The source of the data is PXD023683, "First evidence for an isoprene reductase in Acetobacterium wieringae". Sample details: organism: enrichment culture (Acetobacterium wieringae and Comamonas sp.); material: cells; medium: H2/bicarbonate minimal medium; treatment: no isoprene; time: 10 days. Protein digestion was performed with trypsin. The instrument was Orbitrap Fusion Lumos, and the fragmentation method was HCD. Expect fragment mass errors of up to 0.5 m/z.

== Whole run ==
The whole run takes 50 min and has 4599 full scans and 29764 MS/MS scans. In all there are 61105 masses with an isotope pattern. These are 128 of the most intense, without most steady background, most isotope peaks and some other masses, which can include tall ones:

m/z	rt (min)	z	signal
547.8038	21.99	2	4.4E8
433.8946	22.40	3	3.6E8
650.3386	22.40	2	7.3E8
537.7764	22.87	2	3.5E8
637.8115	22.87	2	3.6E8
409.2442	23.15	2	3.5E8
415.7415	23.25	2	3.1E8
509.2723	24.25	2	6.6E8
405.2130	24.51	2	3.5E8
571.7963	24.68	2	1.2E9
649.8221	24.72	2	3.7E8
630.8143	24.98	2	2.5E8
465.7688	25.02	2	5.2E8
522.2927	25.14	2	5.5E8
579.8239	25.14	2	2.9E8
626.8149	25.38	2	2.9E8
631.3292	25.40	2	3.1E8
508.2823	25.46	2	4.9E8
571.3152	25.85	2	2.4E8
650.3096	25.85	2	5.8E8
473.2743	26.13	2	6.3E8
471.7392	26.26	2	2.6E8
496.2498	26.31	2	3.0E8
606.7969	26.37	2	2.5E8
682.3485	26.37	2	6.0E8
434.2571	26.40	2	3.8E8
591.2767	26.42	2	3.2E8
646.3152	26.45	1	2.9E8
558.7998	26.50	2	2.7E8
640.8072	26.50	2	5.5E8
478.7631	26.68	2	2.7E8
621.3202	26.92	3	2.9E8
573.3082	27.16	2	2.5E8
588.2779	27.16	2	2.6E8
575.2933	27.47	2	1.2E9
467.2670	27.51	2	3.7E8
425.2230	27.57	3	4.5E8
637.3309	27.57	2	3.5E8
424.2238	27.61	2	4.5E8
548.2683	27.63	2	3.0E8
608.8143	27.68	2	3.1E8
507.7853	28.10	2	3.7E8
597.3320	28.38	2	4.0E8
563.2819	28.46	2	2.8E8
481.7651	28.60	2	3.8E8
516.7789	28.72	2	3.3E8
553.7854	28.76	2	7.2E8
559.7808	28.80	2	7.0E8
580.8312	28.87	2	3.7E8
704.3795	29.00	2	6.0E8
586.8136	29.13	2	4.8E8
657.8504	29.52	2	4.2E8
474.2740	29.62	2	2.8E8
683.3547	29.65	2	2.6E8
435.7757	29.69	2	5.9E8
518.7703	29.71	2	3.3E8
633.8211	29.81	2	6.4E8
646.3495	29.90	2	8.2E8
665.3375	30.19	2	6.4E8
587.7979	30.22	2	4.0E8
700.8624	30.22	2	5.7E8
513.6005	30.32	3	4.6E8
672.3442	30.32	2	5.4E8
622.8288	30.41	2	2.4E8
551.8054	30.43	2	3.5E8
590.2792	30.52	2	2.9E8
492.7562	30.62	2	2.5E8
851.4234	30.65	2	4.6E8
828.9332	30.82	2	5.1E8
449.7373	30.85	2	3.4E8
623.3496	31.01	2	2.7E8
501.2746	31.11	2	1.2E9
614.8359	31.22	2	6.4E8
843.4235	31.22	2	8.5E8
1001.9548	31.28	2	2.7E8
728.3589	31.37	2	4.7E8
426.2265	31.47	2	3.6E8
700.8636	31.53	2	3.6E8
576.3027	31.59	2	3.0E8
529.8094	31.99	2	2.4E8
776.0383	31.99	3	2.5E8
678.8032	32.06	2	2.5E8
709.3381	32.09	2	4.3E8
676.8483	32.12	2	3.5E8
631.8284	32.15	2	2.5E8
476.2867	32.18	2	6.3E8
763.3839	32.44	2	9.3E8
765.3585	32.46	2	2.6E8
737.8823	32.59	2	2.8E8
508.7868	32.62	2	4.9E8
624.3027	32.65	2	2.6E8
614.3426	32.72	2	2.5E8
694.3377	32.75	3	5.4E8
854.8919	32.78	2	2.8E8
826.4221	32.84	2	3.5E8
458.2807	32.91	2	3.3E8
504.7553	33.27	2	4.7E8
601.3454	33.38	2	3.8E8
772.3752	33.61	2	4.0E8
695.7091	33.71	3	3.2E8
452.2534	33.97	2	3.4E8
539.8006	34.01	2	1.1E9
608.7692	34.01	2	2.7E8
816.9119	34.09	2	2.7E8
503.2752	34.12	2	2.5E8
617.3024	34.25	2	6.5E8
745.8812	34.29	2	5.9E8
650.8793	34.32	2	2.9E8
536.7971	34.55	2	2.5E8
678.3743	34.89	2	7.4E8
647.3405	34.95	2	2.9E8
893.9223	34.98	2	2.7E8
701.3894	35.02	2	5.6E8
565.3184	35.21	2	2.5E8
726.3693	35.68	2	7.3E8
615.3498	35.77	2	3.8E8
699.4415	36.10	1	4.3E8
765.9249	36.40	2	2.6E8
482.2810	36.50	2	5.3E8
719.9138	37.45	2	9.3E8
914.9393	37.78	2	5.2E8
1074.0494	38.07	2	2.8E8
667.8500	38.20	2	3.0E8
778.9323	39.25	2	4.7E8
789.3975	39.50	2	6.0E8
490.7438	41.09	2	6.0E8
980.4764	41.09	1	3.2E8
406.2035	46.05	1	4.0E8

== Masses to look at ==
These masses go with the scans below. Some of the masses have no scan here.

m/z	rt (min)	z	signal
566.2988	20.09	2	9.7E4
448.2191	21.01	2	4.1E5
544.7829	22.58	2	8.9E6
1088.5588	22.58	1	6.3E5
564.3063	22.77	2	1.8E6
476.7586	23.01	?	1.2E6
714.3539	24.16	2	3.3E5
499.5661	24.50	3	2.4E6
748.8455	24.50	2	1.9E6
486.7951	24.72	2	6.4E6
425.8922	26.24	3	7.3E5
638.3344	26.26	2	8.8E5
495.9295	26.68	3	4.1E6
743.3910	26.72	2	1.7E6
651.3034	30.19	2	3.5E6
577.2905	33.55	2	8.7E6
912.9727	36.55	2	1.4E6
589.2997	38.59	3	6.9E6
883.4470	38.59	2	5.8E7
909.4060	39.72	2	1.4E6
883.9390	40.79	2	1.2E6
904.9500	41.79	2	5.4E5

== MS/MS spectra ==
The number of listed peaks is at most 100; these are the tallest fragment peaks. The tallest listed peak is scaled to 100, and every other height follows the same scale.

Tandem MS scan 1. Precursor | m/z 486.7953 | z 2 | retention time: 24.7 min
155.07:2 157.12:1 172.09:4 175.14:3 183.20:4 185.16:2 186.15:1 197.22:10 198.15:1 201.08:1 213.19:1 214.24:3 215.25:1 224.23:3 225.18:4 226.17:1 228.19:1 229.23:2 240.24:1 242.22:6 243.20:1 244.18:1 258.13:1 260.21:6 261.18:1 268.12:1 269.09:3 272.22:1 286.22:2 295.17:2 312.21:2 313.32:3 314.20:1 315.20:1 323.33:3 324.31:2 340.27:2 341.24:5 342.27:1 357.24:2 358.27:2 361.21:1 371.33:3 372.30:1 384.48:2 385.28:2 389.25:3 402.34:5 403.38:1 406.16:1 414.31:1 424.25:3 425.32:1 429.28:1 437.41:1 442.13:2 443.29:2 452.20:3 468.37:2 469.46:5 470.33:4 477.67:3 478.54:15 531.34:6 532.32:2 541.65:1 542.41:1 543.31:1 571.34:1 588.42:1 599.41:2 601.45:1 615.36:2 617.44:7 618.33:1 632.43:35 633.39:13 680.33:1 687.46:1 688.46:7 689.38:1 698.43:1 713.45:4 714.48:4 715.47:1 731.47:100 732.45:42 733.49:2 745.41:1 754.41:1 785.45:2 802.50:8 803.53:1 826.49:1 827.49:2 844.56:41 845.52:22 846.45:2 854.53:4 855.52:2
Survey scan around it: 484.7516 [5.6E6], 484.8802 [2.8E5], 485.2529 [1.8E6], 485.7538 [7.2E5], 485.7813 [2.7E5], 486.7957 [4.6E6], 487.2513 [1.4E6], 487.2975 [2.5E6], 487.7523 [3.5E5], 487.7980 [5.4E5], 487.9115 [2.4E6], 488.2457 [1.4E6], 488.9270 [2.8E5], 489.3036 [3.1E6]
Putative peptide: KIVTELNR (0.99)
Assigned peaks: 175.14 [y1], 402.34 [y3], 531.34 [y4], 632.43 [y5], 731.47 [y6], 844.56 [y7], 242.22 [b2], 341.24 [b3], 385.28 [y3-NH3], 713.45 [y6-H2O], 714.48 [y6-NH3], 224.23 [b2-H2O], 225.18 [b2-NH3], 323.33 [b3-H2O], 214.24 [a2], 313.32 [a3], 403.38 [y3+i], 532.32 [y4+i], 633.39 [y5+i], 715.47 [y6-NH3+i], 732.45 [y6+i], 845.52 [y7+i]

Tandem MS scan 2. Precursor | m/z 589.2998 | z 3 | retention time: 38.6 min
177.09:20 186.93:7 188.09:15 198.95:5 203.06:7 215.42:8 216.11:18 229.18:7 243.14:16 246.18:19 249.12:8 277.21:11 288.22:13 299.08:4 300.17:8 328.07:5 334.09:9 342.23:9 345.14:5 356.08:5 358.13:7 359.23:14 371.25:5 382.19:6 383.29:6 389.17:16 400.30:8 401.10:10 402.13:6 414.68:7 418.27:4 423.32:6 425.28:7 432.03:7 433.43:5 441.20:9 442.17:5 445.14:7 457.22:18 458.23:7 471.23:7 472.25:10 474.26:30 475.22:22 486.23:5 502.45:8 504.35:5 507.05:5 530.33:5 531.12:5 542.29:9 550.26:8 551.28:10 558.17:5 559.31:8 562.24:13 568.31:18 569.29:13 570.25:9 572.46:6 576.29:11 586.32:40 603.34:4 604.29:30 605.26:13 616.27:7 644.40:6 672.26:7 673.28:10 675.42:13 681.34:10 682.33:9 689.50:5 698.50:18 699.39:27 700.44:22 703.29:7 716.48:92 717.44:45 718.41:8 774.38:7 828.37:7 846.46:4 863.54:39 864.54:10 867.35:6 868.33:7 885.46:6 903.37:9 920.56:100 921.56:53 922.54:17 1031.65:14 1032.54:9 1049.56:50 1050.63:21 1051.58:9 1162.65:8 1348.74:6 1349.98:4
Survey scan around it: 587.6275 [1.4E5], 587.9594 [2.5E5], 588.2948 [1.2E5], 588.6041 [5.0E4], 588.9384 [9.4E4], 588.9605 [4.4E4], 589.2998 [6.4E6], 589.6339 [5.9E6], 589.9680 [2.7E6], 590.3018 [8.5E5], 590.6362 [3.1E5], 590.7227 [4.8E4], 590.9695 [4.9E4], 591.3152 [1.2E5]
Putative peptide: NTTTGEIEGFEIDLVK (0.99)
Assigned peaks: 246.18 [y2], 359.23 [y3], 474.26 [y4], 716.48 [y6], 863.54 [y7], 920.56 [y8], 1049.56 [y9], 1162.65 [y10], 1348.74 [y12], 216.11 [b2], 418.27 [b4], 604.29 [b6], 903.37 [b9], 229.18 [y2-NH3], 342.23 [y3-NH3], 698.50 [y6-H2O], 299.08 [b3-H2O], 300.17 [b3-NH3], 400.30 [b4-H2O], 401.10 [b4-NH3], 586.32 [b6-H2O], 828.37 [b8-H2O], 414.68 [b8-H2O^2], 885.46 [b9-H2O], 188.09 [a2], 576.29 [a6], 457.22 [b5-H2O or y4-NH3], 699.39 [b7-H2O or y6-NH3], 605.26 [b6+i], 864.54 [y7+i], 921.56 [y8+i], 1050.63 [y9+i]

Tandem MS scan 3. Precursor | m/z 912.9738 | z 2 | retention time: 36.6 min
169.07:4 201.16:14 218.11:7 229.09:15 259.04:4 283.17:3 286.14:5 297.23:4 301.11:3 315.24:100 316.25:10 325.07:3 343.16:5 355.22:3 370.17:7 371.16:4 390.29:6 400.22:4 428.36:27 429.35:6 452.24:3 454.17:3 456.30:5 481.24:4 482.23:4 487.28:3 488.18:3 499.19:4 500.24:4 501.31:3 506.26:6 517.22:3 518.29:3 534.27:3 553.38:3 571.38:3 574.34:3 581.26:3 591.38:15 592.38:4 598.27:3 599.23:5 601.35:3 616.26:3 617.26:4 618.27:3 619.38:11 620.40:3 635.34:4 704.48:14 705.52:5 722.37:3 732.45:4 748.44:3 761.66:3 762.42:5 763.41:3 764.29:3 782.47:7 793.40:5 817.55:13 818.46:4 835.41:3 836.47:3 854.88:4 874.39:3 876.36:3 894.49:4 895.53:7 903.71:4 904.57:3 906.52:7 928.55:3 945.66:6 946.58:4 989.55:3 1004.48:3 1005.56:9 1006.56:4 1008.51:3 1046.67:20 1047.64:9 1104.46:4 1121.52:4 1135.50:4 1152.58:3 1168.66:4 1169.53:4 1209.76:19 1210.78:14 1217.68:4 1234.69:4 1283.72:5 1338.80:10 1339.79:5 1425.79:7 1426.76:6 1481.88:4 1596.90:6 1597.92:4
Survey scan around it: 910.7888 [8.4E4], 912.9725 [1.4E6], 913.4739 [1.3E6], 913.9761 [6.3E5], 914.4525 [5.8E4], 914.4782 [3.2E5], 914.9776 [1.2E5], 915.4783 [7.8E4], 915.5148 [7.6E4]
Putative peptide: VEGNSEYTQLLYIPAK (0.99)
Assigned peaks: 218.11 [y2], 315.24 [y3], 428.36 [y4], 591.38 [y5], 704.48 [y6], 817.55 [y7], 945.66 [y8], 1046.67 [y9], 1209.76 [y10], 1338.80 [y11], 1425.79 [y12], 1596.90 [y14], 229.09 [b2], 286.14 [b3], 400.22 [b4], 487.28 [b5], 616.26 [b6], 1008.51 [b9], 1121.52 [b10], 1234.69 [b11], 297.23 [y3-H2O], 574.34 [y5-NH3], 928.55 [y8-NH3], 598.27 [b6-H2O], 599.23 [b6-NH3], 762.42 [b7-NH3], 1104.46 [b10-NH3], 1217.68 [b11-NH3], 201.16 [a2 or y2-NH3], 429.35 [y4+i], 592.38 [y5+i], 705.52 [y6+i], 763.41 [b7-NH3+i], 818.46 [y7+i], 946.58 [y8+i], 1047.64 [y9+i], 1210.78 [y10+i], 1339.79 [y11+i], 1426.76 [y12+i], 1597.92 [y14+i]

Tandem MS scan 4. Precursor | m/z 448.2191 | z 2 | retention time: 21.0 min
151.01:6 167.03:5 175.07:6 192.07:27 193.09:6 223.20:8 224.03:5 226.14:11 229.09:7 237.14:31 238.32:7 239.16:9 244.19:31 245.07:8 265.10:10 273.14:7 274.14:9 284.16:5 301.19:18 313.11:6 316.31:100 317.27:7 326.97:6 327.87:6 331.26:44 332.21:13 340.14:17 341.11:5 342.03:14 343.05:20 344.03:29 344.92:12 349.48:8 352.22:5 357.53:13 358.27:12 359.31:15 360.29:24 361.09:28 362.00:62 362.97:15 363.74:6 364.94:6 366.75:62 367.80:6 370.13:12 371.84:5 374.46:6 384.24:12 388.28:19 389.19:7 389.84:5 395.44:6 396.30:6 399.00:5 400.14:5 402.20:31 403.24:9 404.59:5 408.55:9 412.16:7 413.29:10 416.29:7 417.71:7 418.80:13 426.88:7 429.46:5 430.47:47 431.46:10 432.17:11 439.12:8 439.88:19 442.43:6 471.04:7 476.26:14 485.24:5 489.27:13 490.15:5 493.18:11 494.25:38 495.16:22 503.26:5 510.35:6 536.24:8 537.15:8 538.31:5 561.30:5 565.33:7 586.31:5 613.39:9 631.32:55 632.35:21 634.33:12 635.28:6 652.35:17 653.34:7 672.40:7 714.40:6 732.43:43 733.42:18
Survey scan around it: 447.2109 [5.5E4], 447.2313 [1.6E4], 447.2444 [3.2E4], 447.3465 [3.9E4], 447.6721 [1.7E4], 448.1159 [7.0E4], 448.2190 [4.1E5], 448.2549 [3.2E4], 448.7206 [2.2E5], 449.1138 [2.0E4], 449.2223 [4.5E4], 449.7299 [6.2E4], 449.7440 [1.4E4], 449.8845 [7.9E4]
Putative peptide: YTHYSPK (0.95)
Assigned peaks: 244.19 [y2], 331.26 [y3], 494.25 [y4], 631.32 [y5], 316.31 [y5^2], 732.43 [y6], 366.75 [y6^2], 265.10 [b2], 402.20 [b3], 565.33 [b4], 652.35 [b5], 226.14 [y2-H2O], 476.26 [y4-H2O], 714.40 [y6-H2O], 384.24 [b3-H2O], 634.33 [b5-H2O], 237.14 [a2], 403.24 [b3+i], 632.35 [y5+i], 635.28 [b5-H2O+i], 653.34 [b5+i], 733.42 [y6+i]

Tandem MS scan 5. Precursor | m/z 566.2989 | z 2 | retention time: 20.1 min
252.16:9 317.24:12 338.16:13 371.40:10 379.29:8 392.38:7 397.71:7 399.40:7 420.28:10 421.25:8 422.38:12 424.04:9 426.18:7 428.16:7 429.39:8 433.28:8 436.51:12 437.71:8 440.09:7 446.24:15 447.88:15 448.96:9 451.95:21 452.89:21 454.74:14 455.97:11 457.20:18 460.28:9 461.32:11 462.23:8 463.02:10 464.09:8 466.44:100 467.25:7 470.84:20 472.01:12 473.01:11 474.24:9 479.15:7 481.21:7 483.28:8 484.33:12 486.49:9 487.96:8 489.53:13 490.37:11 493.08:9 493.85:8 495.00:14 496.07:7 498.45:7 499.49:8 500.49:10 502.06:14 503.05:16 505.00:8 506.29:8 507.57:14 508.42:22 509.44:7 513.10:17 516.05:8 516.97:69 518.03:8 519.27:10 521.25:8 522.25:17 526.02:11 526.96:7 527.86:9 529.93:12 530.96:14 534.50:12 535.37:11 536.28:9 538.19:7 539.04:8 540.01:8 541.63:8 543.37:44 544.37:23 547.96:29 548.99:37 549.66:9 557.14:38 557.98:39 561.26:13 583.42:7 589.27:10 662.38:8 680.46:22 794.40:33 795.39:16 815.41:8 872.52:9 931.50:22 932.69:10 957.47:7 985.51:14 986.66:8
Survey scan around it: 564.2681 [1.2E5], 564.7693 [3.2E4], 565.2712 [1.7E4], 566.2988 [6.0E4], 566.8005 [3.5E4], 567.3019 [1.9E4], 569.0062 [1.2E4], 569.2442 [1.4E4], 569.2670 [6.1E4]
Putative peptide: VTHNHPEGLK (0.99)
Assigned peaks: 317.24 [y3], 446.24 [y4], 543.37 [y5], 680.46 [y6], 794.40 [y7], 397.71 [y7^2], 931.50 [y8], 466.44 [y8^2], 516.97 [y9^2], 338.16 [b3], 589.27 [b5], 815.41 [b7], 985.51 [b9], 662.38 [y6-H2O], 957.47 [a9], 557.14 [p-H2O^2], 795.39 [y7+i], 932.69 [y8+i], 986.66 [b9+i]

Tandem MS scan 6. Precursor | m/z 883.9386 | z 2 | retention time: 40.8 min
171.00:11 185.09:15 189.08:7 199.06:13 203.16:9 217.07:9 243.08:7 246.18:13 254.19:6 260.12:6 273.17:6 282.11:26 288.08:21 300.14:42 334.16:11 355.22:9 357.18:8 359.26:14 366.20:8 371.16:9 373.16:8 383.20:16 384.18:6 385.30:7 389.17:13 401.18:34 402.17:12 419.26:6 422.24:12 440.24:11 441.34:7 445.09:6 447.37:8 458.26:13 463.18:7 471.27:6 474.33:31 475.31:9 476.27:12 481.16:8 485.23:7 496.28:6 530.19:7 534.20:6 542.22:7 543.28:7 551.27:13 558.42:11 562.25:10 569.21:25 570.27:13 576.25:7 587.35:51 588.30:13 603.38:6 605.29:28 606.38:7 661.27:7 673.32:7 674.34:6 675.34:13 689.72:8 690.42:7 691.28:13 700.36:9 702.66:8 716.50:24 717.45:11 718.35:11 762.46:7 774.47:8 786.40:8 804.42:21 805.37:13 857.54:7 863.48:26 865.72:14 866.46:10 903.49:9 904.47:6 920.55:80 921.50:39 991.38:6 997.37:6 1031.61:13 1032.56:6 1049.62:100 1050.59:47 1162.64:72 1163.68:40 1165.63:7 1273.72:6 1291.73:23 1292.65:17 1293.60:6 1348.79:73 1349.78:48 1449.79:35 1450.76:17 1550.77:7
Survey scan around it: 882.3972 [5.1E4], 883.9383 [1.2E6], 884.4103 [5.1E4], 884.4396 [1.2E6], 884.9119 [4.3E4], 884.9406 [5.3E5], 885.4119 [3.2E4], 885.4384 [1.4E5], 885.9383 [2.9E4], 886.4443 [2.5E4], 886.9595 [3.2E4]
Relative to scan 2, the neutral mass is about 0.99 Da heavier. The peaks in common include that scan's y3, y4, y6, y7, y8, y9, y10 and y12.
Putative peptide: N[+0.9840]TTTGEIEGFEIDLVK (0.98)
Assigned peaks: 246.18 [y2], 359.26 [y3], 474.33 [y4], 587.35 [y5], 716.50 [y6], 863.48 [y7], 920.55 [y8], 1049.62 [y9], 1162.64 [y10], 1291.73 [y11], 1348.79 [y12], 1449.79 [y13], 1550.77 [y14], 217.07 [b2], 419.26 [b4], 476.27 [b5], 605.29 [b6], 718.35 [b7], 904.47 [b9], 1293.60 [b12], 903.49 [y8-NH3], 1031.61 [y9-H2O], 1273.72 [y11-H2O], 199.06 [b2-H2O], 300.14 [b3-H2O], 401.18 [b4-H2O], 458.26 [b5-H2O], 700.36 [b7-H2O], 189.08 [a2], 690.42 [a7], 475.31 [y4+i], 606.38 [b6+i], 717.45 [y6+i], 921.50 [y8+i], 1050.59 [y9+i], 1163.68 [y10+i], 1292.65 [y11+i], 1349.78 [y12+i], 1450.76 [y13+i]

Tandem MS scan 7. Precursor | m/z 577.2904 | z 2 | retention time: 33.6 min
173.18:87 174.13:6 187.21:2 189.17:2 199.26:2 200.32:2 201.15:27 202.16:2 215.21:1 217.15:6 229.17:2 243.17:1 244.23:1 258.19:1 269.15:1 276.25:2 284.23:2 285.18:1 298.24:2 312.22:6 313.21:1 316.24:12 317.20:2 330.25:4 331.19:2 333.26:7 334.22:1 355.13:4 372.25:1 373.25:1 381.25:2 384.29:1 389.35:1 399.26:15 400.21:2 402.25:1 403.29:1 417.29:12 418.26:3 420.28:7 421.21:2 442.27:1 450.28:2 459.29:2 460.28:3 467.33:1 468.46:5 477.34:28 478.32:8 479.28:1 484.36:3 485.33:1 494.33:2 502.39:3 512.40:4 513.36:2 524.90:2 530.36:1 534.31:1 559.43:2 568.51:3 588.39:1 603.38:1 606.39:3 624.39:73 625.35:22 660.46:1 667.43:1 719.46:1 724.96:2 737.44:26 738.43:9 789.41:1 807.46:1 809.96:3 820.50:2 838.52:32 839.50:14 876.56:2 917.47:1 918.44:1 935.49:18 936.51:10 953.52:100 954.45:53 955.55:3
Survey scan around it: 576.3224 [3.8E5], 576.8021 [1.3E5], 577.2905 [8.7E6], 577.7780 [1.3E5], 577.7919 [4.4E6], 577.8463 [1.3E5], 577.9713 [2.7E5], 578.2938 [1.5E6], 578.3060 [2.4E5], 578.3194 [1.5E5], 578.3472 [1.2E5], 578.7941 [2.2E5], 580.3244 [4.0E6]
Putative peptide: SLDTIFGSGEK (0.99)
Assigned peaks: 333.26 [y3], 420.28 [y4], 477.34 [y5], 624.39 [y6], 737.44 [y7], 838.52 [y8], 953.52 [y9], 201.15 [b2], 316.24 [b3], 417.29 [b4], 460.28 [y5-NH3], 606.39 [y6-H2O], 820.50 [y8-H2O], 935.49 [y9-H2O], 399.26 [b4-H2O], 512.40 [b5-H2O], 173.18 [a2], 502.39 [a5], 568.51 [p-H2O^2], 400.21 [b4-H2O+i], 418.26 [b4+i], 421.21 [y4+i], 478.32 [y5+i], 513.36 [b5-H2O+i], 625.35 [y6+i], 738.43 [y7+i], 839.50 [y8+i], 954.45 [y9+i]

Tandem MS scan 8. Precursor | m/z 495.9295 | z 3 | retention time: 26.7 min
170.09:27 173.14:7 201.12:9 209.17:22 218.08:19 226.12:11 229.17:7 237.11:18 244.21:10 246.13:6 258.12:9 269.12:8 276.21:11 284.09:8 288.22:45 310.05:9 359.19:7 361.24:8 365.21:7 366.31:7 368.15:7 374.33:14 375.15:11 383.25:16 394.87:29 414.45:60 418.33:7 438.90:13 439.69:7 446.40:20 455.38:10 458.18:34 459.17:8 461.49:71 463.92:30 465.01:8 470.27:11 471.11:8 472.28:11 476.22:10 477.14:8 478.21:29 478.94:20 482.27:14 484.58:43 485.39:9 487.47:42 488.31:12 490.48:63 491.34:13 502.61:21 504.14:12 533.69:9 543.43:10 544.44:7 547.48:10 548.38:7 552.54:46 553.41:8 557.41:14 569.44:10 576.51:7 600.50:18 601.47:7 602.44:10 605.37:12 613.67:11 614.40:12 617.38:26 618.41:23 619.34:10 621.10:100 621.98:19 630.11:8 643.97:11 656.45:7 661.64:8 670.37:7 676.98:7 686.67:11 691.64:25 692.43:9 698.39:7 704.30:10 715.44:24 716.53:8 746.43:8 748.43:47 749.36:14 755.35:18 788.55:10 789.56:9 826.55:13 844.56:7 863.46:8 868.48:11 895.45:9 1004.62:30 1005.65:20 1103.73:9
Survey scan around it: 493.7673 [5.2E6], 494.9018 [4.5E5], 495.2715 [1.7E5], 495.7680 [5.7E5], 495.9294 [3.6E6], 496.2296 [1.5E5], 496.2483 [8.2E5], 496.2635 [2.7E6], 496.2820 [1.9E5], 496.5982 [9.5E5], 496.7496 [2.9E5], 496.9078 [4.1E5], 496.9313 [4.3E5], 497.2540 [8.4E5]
Putative peptide: NMHVSEGLKETLK (0.99)
Assigned peaks: 361.24 [y3], 490.48 [y4], 788.55 [y7], 394.87 [y7^2], 1004.62 [y9], 1103.73 [y10], 552.54 [y10^2], 621.10 [y11^2], 414.45 [y11^3], 686.67 [y12^2], 458.18 [y12^3], 246.13 [b2], 383.25 [b3], 482.27 [b4], 569.44 [b5], 698.39 [b6], 755.35 [b7], 868.48 [b8], 472.28 [y4-H2O], 229.17 [b2-NH3], 365.21 [b3-H2O], 218.08 [a2], 491.34 [y4+i], 1005.65 [y9+i]

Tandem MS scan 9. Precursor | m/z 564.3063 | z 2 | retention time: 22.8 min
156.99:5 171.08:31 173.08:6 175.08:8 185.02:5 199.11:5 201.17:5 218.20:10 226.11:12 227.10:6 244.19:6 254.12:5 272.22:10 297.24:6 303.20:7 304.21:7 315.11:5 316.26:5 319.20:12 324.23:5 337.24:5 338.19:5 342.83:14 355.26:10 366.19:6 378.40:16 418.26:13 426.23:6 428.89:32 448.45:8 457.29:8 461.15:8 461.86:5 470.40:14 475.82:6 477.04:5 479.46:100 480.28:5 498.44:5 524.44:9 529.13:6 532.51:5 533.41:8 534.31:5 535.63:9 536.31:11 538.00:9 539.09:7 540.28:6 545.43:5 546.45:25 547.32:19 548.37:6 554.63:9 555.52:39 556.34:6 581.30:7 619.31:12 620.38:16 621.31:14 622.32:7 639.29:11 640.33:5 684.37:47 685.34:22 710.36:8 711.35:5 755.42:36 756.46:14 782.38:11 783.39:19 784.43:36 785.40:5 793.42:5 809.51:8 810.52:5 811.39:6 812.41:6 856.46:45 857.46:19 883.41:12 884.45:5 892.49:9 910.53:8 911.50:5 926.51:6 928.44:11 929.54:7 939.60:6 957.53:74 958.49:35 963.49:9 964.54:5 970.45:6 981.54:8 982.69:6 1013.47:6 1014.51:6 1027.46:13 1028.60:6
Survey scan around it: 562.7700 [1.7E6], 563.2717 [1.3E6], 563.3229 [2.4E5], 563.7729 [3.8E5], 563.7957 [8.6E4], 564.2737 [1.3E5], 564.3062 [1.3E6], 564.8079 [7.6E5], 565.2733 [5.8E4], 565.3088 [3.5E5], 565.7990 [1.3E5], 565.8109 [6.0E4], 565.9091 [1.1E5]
Putative peptide: GITTAHEVTAK (0.99)
Assigned peaks: 218.20 [y2], 319.20 [y3], 418.26 [y4], 547.32 [y5], 684.37 [y6], 342.83 [y6^2], 755.42 [y7], 378.40 [y7^2], 856.46 [y8], 428.89 [y8^2], 957.53 [y9], 479.46 [y9^2], 171.08 [b2], 272.22 [b3], 581.30 [b6], 710.36 [b7], 809.51 [b8], 910.53 [b9], 981.54 [b10], 201.17 [y2-NH3], 254.12 [b3-H2O], 355.26 [b4-H2O], 426.23 [b5-H2O], 892.49 [b9-H2O], 963.49 [b10-H2O], 244.19 [a3], 555.52 [p-H2O^2], 548.37 [y5+i], 685.34 [y6+i], 756.46 [y7+i], 810.52 [b8+i], 857.46 [y8+i], 911.50 [b9+i], 958.49 [y9+i], 964.54 [b10-H2O+i], 982.69 [b10+i]

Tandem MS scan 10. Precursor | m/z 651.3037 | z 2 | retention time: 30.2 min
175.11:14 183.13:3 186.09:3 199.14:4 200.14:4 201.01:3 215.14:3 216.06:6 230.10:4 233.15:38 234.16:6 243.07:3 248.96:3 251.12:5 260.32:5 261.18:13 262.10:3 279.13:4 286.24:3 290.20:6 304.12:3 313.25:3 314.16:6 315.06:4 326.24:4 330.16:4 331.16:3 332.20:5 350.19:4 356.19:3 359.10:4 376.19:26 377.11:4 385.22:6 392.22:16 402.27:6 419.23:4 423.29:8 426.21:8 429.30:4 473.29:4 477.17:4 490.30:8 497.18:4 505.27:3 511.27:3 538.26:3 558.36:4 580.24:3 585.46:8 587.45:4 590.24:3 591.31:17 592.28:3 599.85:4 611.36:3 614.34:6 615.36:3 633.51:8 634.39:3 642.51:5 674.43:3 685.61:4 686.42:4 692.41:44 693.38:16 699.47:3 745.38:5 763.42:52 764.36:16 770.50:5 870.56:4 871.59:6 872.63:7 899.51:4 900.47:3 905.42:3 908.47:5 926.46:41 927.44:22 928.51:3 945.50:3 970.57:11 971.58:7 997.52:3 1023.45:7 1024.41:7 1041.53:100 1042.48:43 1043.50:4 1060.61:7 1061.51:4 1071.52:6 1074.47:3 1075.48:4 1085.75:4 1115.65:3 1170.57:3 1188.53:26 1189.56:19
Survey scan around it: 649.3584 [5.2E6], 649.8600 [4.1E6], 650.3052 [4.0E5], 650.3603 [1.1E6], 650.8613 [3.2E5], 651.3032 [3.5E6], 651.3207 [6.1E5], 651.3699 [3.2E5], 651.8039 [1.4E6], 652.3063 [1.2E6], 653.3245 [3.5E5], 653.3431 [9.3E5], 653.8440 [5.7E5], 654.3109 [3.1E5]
Putative peptide: IFDYATTAEDR (0.99)
Assigned peaks: 175.11 [y1], 290.20 [y2], 419.23 [y3], 490.30 [y4], 591.31 [y5], 692.41 [y6], 763.42 [y7], 926.46 [y8], 1041.53 [y9], 1188.53 [y10], 261.18 [b2], 376.19 [b3], 674.43 [y6-H2O], 745.38 [y7-H2O], 908.47 [y8-H2O], 1023.45 [y9-H2O], 1024.41 [y9-NH3], 1170.57 [y10-H2O], 233.15 [a2], 511.27 [a4], 377.11 [b3+i], 764.36 [y7+i], 927.44 [y8+i], 1042.48 [y9+i], 1189.56 [y10+i]

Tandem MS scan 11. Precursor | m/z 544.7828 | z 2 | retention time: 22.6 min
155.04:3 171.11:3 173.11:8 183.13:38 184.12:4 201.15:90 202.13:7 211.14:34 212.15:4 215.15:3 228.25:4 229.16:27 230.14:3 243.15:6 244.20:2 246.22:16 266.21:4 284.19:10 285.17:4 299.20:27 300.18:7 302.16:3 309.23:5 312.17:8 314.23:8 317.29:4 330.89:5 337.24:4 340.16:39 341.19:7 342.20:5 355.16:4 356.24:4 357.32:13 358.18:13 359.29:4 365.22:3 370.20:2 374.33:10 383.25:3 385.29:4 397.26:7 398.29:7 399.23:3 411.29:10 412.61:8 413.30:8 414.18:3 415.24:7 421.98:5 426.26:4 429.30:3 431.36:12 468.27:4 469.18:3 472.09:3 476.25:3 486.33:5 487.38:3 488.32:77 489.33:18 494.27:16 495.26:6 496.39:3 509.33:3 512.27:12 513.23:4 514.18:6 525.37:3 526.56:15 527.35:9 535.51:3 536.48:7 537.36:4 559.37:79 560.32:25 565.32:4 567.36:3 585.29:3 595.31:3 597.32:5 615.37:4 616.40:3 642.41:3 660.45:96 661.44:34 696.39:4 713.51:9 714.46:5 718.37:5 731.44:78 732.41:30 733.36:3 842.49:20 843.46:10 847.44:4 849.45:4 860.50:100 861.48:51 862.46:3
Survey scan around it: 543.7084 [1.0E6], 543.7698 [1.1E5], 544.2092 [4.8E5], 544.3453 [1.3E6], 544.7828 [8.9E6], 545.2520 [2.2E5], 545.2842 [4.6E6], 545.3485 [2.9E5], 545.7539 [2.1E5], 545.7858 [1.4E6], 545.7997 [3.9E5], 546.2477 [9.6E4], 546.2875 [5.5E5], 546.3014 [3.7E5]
Putative peptide: EVEATAGGGAVK (0.99)
Assigned peaks: 246.22 [y2], 317.29 [y3], 374.33 [y4], 431.36 [y5], 488.32 [y6], 559.37 [y7], 660.45 [y8], 731.44 [y9], 860.50 [y10], 229.16 [b2], 358.18 [b3], 429.30 [b4], 228.25 [y2-H2O], 299.20 [y3-H2O], 356.24 [y4-H2O], 413.30 [y5-H2O], 642.41 [y8-H2O], 713.51 [y9-H2O], 842.49 [y10-H2O], 211.14 [b2-H2O], 340.16 [b3-H2O], 411.29 [b4-H2O], 512.27 [b5-H2O], 201.15 [a2], 357.32 [y4-NH3 or y9-H2O^2], 359.29 [b3+i], 489.33 [y6+i], 513.23 [b5-H2O+i], 560.32 [y7+i], 661.44 [y8+i], 732.41 [y9+i], 861.48 [y10+i]

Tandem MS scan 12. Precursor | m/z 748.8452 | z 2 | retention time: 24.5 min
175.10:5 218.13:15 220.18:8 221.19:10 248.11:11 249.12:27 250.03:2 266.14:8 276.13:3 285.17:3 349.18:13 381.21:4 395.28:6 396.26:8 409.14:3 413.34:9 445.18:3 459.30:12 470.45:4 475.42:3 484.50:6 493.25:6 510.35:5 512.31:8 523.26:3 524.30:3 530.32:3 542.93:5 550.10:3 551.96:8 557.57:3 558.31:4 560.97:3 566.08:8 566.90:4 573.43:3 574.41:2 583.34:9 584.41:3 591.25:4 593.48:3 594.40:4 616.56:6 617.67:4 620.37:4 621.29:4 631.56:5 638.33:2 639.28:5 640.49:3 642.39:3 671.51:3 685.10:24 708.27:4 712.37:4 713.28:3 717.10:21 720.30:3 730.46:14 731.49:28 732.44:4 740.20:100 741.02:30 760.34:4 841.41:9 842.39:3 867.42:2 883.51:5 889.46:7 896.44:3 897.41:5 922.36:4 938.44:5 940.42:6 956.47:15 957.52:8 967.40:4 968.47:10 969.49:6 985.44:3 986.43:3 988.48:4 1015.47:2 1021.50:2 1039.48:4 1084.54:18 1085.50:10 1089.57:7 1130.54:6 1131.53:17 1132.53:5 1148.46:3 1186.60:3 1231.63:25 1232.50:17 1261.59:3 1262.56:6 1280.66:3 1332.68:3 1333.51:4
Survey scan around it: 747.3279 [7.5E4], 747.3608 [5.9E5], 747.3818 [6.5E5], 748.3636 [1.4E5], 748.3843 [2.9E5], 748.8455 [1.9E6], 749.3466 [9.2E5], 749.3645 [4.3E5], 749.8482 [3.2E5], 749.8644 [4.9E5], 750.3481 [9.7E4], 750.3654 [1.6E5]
Putative peptide: QHFKDEEAYMAK (0.99)
Assigned peaks: 218.13 [y2], 349.18 [y3], 512.31 [y4], 583.34 [y5], 712.37 [y6], 841.41 [y7], 956.47 [y8], 1084.54 [y9], 1231.63 [y10], 685.10 [y11^2], 266.14 [b2], 413.34 [b3], 985.44 [b8], 1148.46 [b9], 938.44 [y8-H2O], 248.11 [b2-H2O], 249.12 [b2-NH3], 395.28 [b3-H2O], 396.26 [b3-NH3], 523.26 [b4-H2O], 638.33 [b5-H2O], 639.28 [b5-NH3], 896.44 [b7-H2O], 897.41 [b7-NH3], 967.40 [b8-H2O], 968.47 [b8-NH3], 1130.54 [b9-H2O], 1131.53 [b9-NH3], 1261.59 [b10-H2O], 1262.56 [b10-NH3], 1332.68 [b11-H2O], 1333.51 [b11-NH3], 740.20 [p-H2O^2], 584.41 [y5+i], 842.39 [y7+i], 969.49 [b8-NH3+i], 1085.50 [y9+i], 1132.53 [b9-NH3+i], 1232.50 [y10+i]

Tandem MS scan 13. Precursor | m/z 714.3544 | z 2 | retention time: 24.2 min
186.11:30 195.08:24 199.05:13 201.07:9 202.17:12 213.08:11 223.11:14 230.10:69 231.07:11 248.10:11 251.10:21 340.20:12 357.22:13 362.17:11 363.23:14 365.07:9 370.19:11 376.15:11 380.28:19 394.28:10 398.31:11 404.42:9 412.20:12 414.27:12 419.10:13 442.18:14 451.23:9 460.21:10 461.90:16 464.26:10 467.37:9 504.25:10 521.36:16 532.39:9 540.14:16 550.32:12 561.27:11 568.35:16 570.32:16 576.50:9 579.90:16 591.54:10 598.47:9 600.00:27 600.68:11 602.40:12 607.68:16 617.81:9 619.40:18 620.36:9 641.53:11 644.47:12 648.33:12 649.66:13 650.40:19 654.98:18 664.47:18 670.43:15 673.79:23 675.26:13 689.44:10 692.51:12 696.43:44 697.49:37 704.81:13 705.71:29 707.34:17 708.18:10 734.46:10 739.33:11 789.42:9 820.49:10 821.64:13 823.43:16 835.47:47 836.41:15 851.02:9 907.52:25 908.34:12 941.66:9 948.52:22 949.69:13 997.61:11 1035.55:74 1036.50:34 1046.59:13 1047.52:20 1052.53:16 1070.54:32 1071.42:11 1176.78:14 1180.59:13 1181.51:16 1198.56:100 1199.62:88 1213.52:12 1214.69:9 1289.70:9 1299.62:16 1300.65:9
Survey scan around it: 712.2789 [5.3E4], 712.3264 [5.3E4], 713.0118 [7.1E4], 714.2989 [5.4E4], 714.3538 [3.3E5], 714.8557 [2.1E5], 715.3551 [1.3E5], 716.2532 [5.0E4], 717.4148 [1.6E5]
Putative peptide: KTQYSLTDDQTK (0.99)
Assigned peaks: 248.10 [y2], 376.15 [y3], 707.34 [y6], 820.49 [y7], 907.52 [y8], 1070.54 [y9], 1198.56 [y10], 600.00 [y10^2], 1299.62 [y11], 650.40 [y11^2], 230.10 [b2], 521.36 [b4], 1052.53 [b9], 1180.59 [b10], 1181.51 [y10-NH3], 213.08 [b2-NH3], 340.20 [b3-H2O], 504.25 [b4-NH3], 202.17 [a2], 708.18 [y6+i], 908.34 [y8+i], 1071.42 [y9+i], 1199.62 [y10+i], 1300.65 [y11+i]

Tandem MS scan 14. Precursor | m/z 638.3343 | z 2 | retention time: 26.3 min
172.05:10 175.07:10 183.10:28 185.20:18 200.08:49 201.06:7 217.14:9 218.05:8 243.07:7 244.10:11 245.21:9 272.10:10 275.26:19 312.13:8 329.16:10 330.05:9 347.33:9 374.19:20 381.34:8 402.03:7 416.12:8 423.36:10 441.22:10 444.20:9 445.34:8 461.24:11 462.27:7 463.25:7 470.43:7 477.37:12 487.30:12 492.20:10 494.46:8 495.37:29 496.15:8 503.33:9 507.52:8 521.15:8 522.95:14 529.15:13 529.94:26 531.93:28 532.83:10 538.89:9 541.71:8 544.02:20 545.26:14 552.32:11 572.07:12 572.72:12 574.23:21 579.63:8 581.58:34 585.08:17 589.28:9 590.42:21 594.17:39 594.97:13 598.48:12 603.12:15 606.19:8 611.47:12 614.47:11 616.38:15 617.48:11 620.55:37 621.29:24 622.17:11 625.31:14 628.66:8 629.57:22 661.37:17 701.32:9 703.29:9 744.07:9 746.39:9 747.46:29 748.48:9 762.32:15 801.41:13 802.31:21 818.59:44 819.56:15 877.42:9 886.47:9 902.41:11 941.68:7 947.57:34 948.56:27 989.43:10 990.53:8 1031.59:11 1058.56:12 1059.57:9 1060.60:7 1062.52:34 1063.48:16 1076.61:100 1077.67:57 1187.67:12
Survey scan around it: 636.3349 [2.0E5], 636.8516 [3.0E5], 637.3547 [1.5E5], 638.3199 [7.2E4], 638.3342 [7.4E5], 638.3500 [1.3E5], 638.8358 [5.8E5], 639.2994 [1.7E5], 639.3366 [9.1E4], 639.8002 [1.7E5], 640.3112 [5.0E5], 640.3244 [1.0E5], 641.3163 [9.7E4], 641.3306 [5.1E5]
Putative peptide: AQEEAMEIVKK (0.99)
Assigned peaks: 275.26 [y2], 487.30 [y4], 616.38 [y5], 747.46 [y6], 818.59 [y7], 947.57 [y8], 1076.61 [y9], 538.89 [y9^2], 200.08 [b2], 329.16 [b3], 902.41 [b8], 470.43 [y4-NH3], 598.48 [y5-H2O], 1058.56 [y9-H2O], 1187.67 [y10-NH3], 183.10 [b2-NH3], 312.13 [b3-NH3], 441.22 [b4-NH3], 172.05 [a2], 374.19 [y3 or y6^2], 629.57 [p-H2O^2], 748.48 [y6+i], 819.56 [y7+i], 1077.67 [y9+i]

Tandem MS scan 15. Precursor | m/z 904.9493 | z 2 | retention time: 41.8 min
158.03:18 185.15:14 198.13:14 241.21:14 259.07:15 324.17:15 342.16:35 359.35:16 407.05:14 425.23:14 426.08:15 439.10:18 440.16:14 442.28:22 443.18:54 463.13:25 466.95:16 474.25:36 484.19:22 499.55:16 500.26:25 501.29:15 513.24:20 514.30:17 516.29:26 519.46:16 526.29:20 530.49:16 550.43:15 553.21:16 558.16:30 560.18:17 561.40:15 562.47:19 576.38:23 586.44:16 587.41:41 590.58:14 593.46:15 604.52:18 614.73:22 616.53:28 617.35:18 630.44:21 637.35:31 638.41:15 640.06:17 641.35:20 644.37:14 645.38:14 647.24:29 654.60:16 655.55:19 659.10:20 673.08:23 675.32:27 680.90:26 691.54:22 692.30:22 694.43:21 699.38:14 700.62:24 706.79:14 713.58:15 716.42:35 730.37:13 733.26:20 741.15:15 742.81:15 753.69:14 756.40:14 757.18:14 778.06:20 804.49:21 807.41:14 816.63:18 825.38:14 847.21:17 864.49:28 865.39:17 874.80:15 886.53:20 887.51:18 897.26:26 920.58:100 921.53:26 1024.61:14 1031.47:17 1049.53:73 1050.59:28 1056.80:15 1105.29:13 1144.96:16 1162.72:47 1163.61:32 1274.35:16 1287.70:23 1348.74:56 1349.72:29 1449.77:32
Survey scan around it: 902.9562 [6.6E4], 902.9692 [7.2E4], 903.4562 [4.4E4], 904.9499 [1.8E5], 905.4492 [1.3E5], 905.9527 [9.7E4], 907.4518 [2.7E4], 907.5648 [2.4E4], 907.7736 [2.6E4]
Against scan 2, the neutral mass is about 43.01 Da heavier. Shared peaks include scan 2's y3, y4, y6, y8, y9, y10 and y12. Moved by the same mass: that scan's b2 to 259.07, b6 to 647.24.
Putative peptide: [+43.0058]-NTTTGEIEGFEIDLVK (0.85)
Assigned peaks: 359.35 [y3], 474.25 [y4], 587.41 [y5], 716.42 [y6], 920.58 [y8], 1049.53 [y9], 1162.72 [y10], 1348.74 [y12], 1449.77 [y13], 158.03 [b1], 259.07 [b2], 647.24 [b6], 699.38 [y6-NH3], 637.35 [y11-H2O^2], 241.21 [b2-H2O], 342.16 [b3-H2O], 443.18 [b4-H2O], 500.26 [b5-H2O], 921.53 [y8+i], 1050.59 [y9+i], 1163.61 [y10+i], 1349.72 [y12+i]

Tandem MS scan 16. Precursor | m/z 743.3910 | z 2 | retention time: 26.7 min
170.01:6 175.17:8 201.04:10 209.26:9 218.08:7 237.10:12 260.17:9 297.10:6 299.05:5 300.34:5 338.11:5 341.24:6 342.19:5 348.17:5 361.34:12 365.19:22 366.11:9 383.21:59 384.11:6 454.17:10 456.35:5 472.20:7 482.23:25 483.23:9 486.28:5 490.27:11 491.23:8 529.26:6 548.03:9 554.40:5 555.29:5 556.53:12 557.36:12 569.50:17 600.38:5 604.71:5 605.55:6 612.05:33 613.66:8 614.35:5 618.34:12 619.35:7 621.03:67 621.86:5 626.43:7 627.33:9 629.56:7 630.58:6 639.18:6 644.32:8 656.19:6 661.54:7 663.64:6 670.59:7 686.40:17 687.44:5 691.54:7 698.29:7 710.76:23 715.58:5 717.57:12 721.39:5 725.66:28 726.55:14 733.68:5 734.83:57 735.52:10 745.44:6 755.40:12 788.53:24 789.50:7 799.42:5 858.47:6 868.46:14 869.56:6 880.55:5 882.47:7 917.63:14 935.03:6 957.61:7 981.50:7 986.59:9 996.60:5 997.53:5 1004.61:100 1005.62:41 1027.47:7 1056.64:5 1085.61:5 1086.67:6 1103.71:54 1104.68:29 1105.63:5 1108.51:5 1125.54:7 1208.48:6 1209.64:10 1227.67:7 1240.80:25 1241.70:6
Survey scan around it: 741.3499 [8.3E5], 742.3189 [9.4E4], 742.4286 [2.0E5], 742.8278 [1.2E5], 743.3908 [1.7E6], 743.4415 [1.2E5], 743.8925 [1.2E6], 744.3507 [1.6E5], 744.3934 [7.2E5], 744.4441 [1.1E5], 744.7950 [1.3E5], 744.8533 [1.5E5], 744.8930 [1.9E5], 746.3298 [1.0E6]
The same neutral mass as scan 8, at another charge and at about the same time. The peaks in common include scan 8's b8, y3, y4, y7, y9, y10, y11^2 and y12^2.
Putative peptide: NMHVSEGLKETLK (0.99)
Assigned peaks: 260.17 [y2], 361.34 [y3], 490.27 [y4], 618.34 [y5], 788.53 [y7], 917.63 [y8], 1004.61 [y9], 1103.71 [y10], 1240.80 [y11], 621.03 [y11^2], 686.40 [y12^2], 383.21 [b3], 482.23 [b4], 698.29 [b6], 755.40 [b7], 868.46 [b8], 996.60 [b9], 1125.54 [b10], 600.38 [y5-H2O], 986.59 [y9-H2O], 1085.61 [y10-H2O], 1086.67 [y10-NH3], 612.05 [y11-H2O^2], 365.19 [b3-H2O], 1108.51 [b10-NH3], 1209.64 [b11-NH3], 218.08 [a2], 734.83 [p-H2O^2], 384.11 [b3+i], 483.23 [b4+i], 789.50 [y7+i], 869.56 [b8+i], 1005.62 [y9+i], 1104.68 [y10+i], 1241.70 [y11+i]

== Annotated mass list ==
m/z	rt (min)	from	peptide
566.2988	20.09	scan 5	VTHNHPEGLK
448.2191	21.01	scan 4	YTHYSPK
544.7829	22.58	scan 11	EVEATAGGGAVK
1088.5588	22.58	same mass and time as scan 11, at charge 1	EVEATAGGGAVK
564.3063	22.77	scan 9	GITTAHEVTAK
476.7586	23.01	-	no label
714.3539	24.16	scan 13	KTQYSLTDDQTK
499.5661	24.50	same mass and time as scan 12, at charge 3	QHFKDEEAYMAK
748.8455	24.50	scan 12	QHFKDEEAYMAK
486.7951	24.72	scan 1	KIVTELNR
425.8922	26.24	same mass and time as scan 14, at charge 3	AQEEAMEIVKK
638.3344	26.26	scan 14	AQEEAMEIVKK
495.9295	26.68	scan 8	NMHVSEGLKETLK
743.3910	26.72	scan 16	NMHVSEGLKETLK
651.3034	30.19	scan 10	IFDYATTAEDR
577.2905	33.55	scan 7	SLDTIFGSGEK
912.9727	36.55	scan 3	VEGNSEYTQLLYIPAK
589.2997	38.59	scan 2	NTTTGEIEGFEIDLVK
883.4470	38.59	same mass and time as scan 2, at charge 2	NTTTGEIEGFEIDLVK
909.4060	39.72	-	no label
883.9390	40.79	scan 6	N[+0.9840]TTTGEIEGFEIDLVK
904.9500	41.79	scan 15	[+43.0058]-NTTTGEIEGFEIDLVK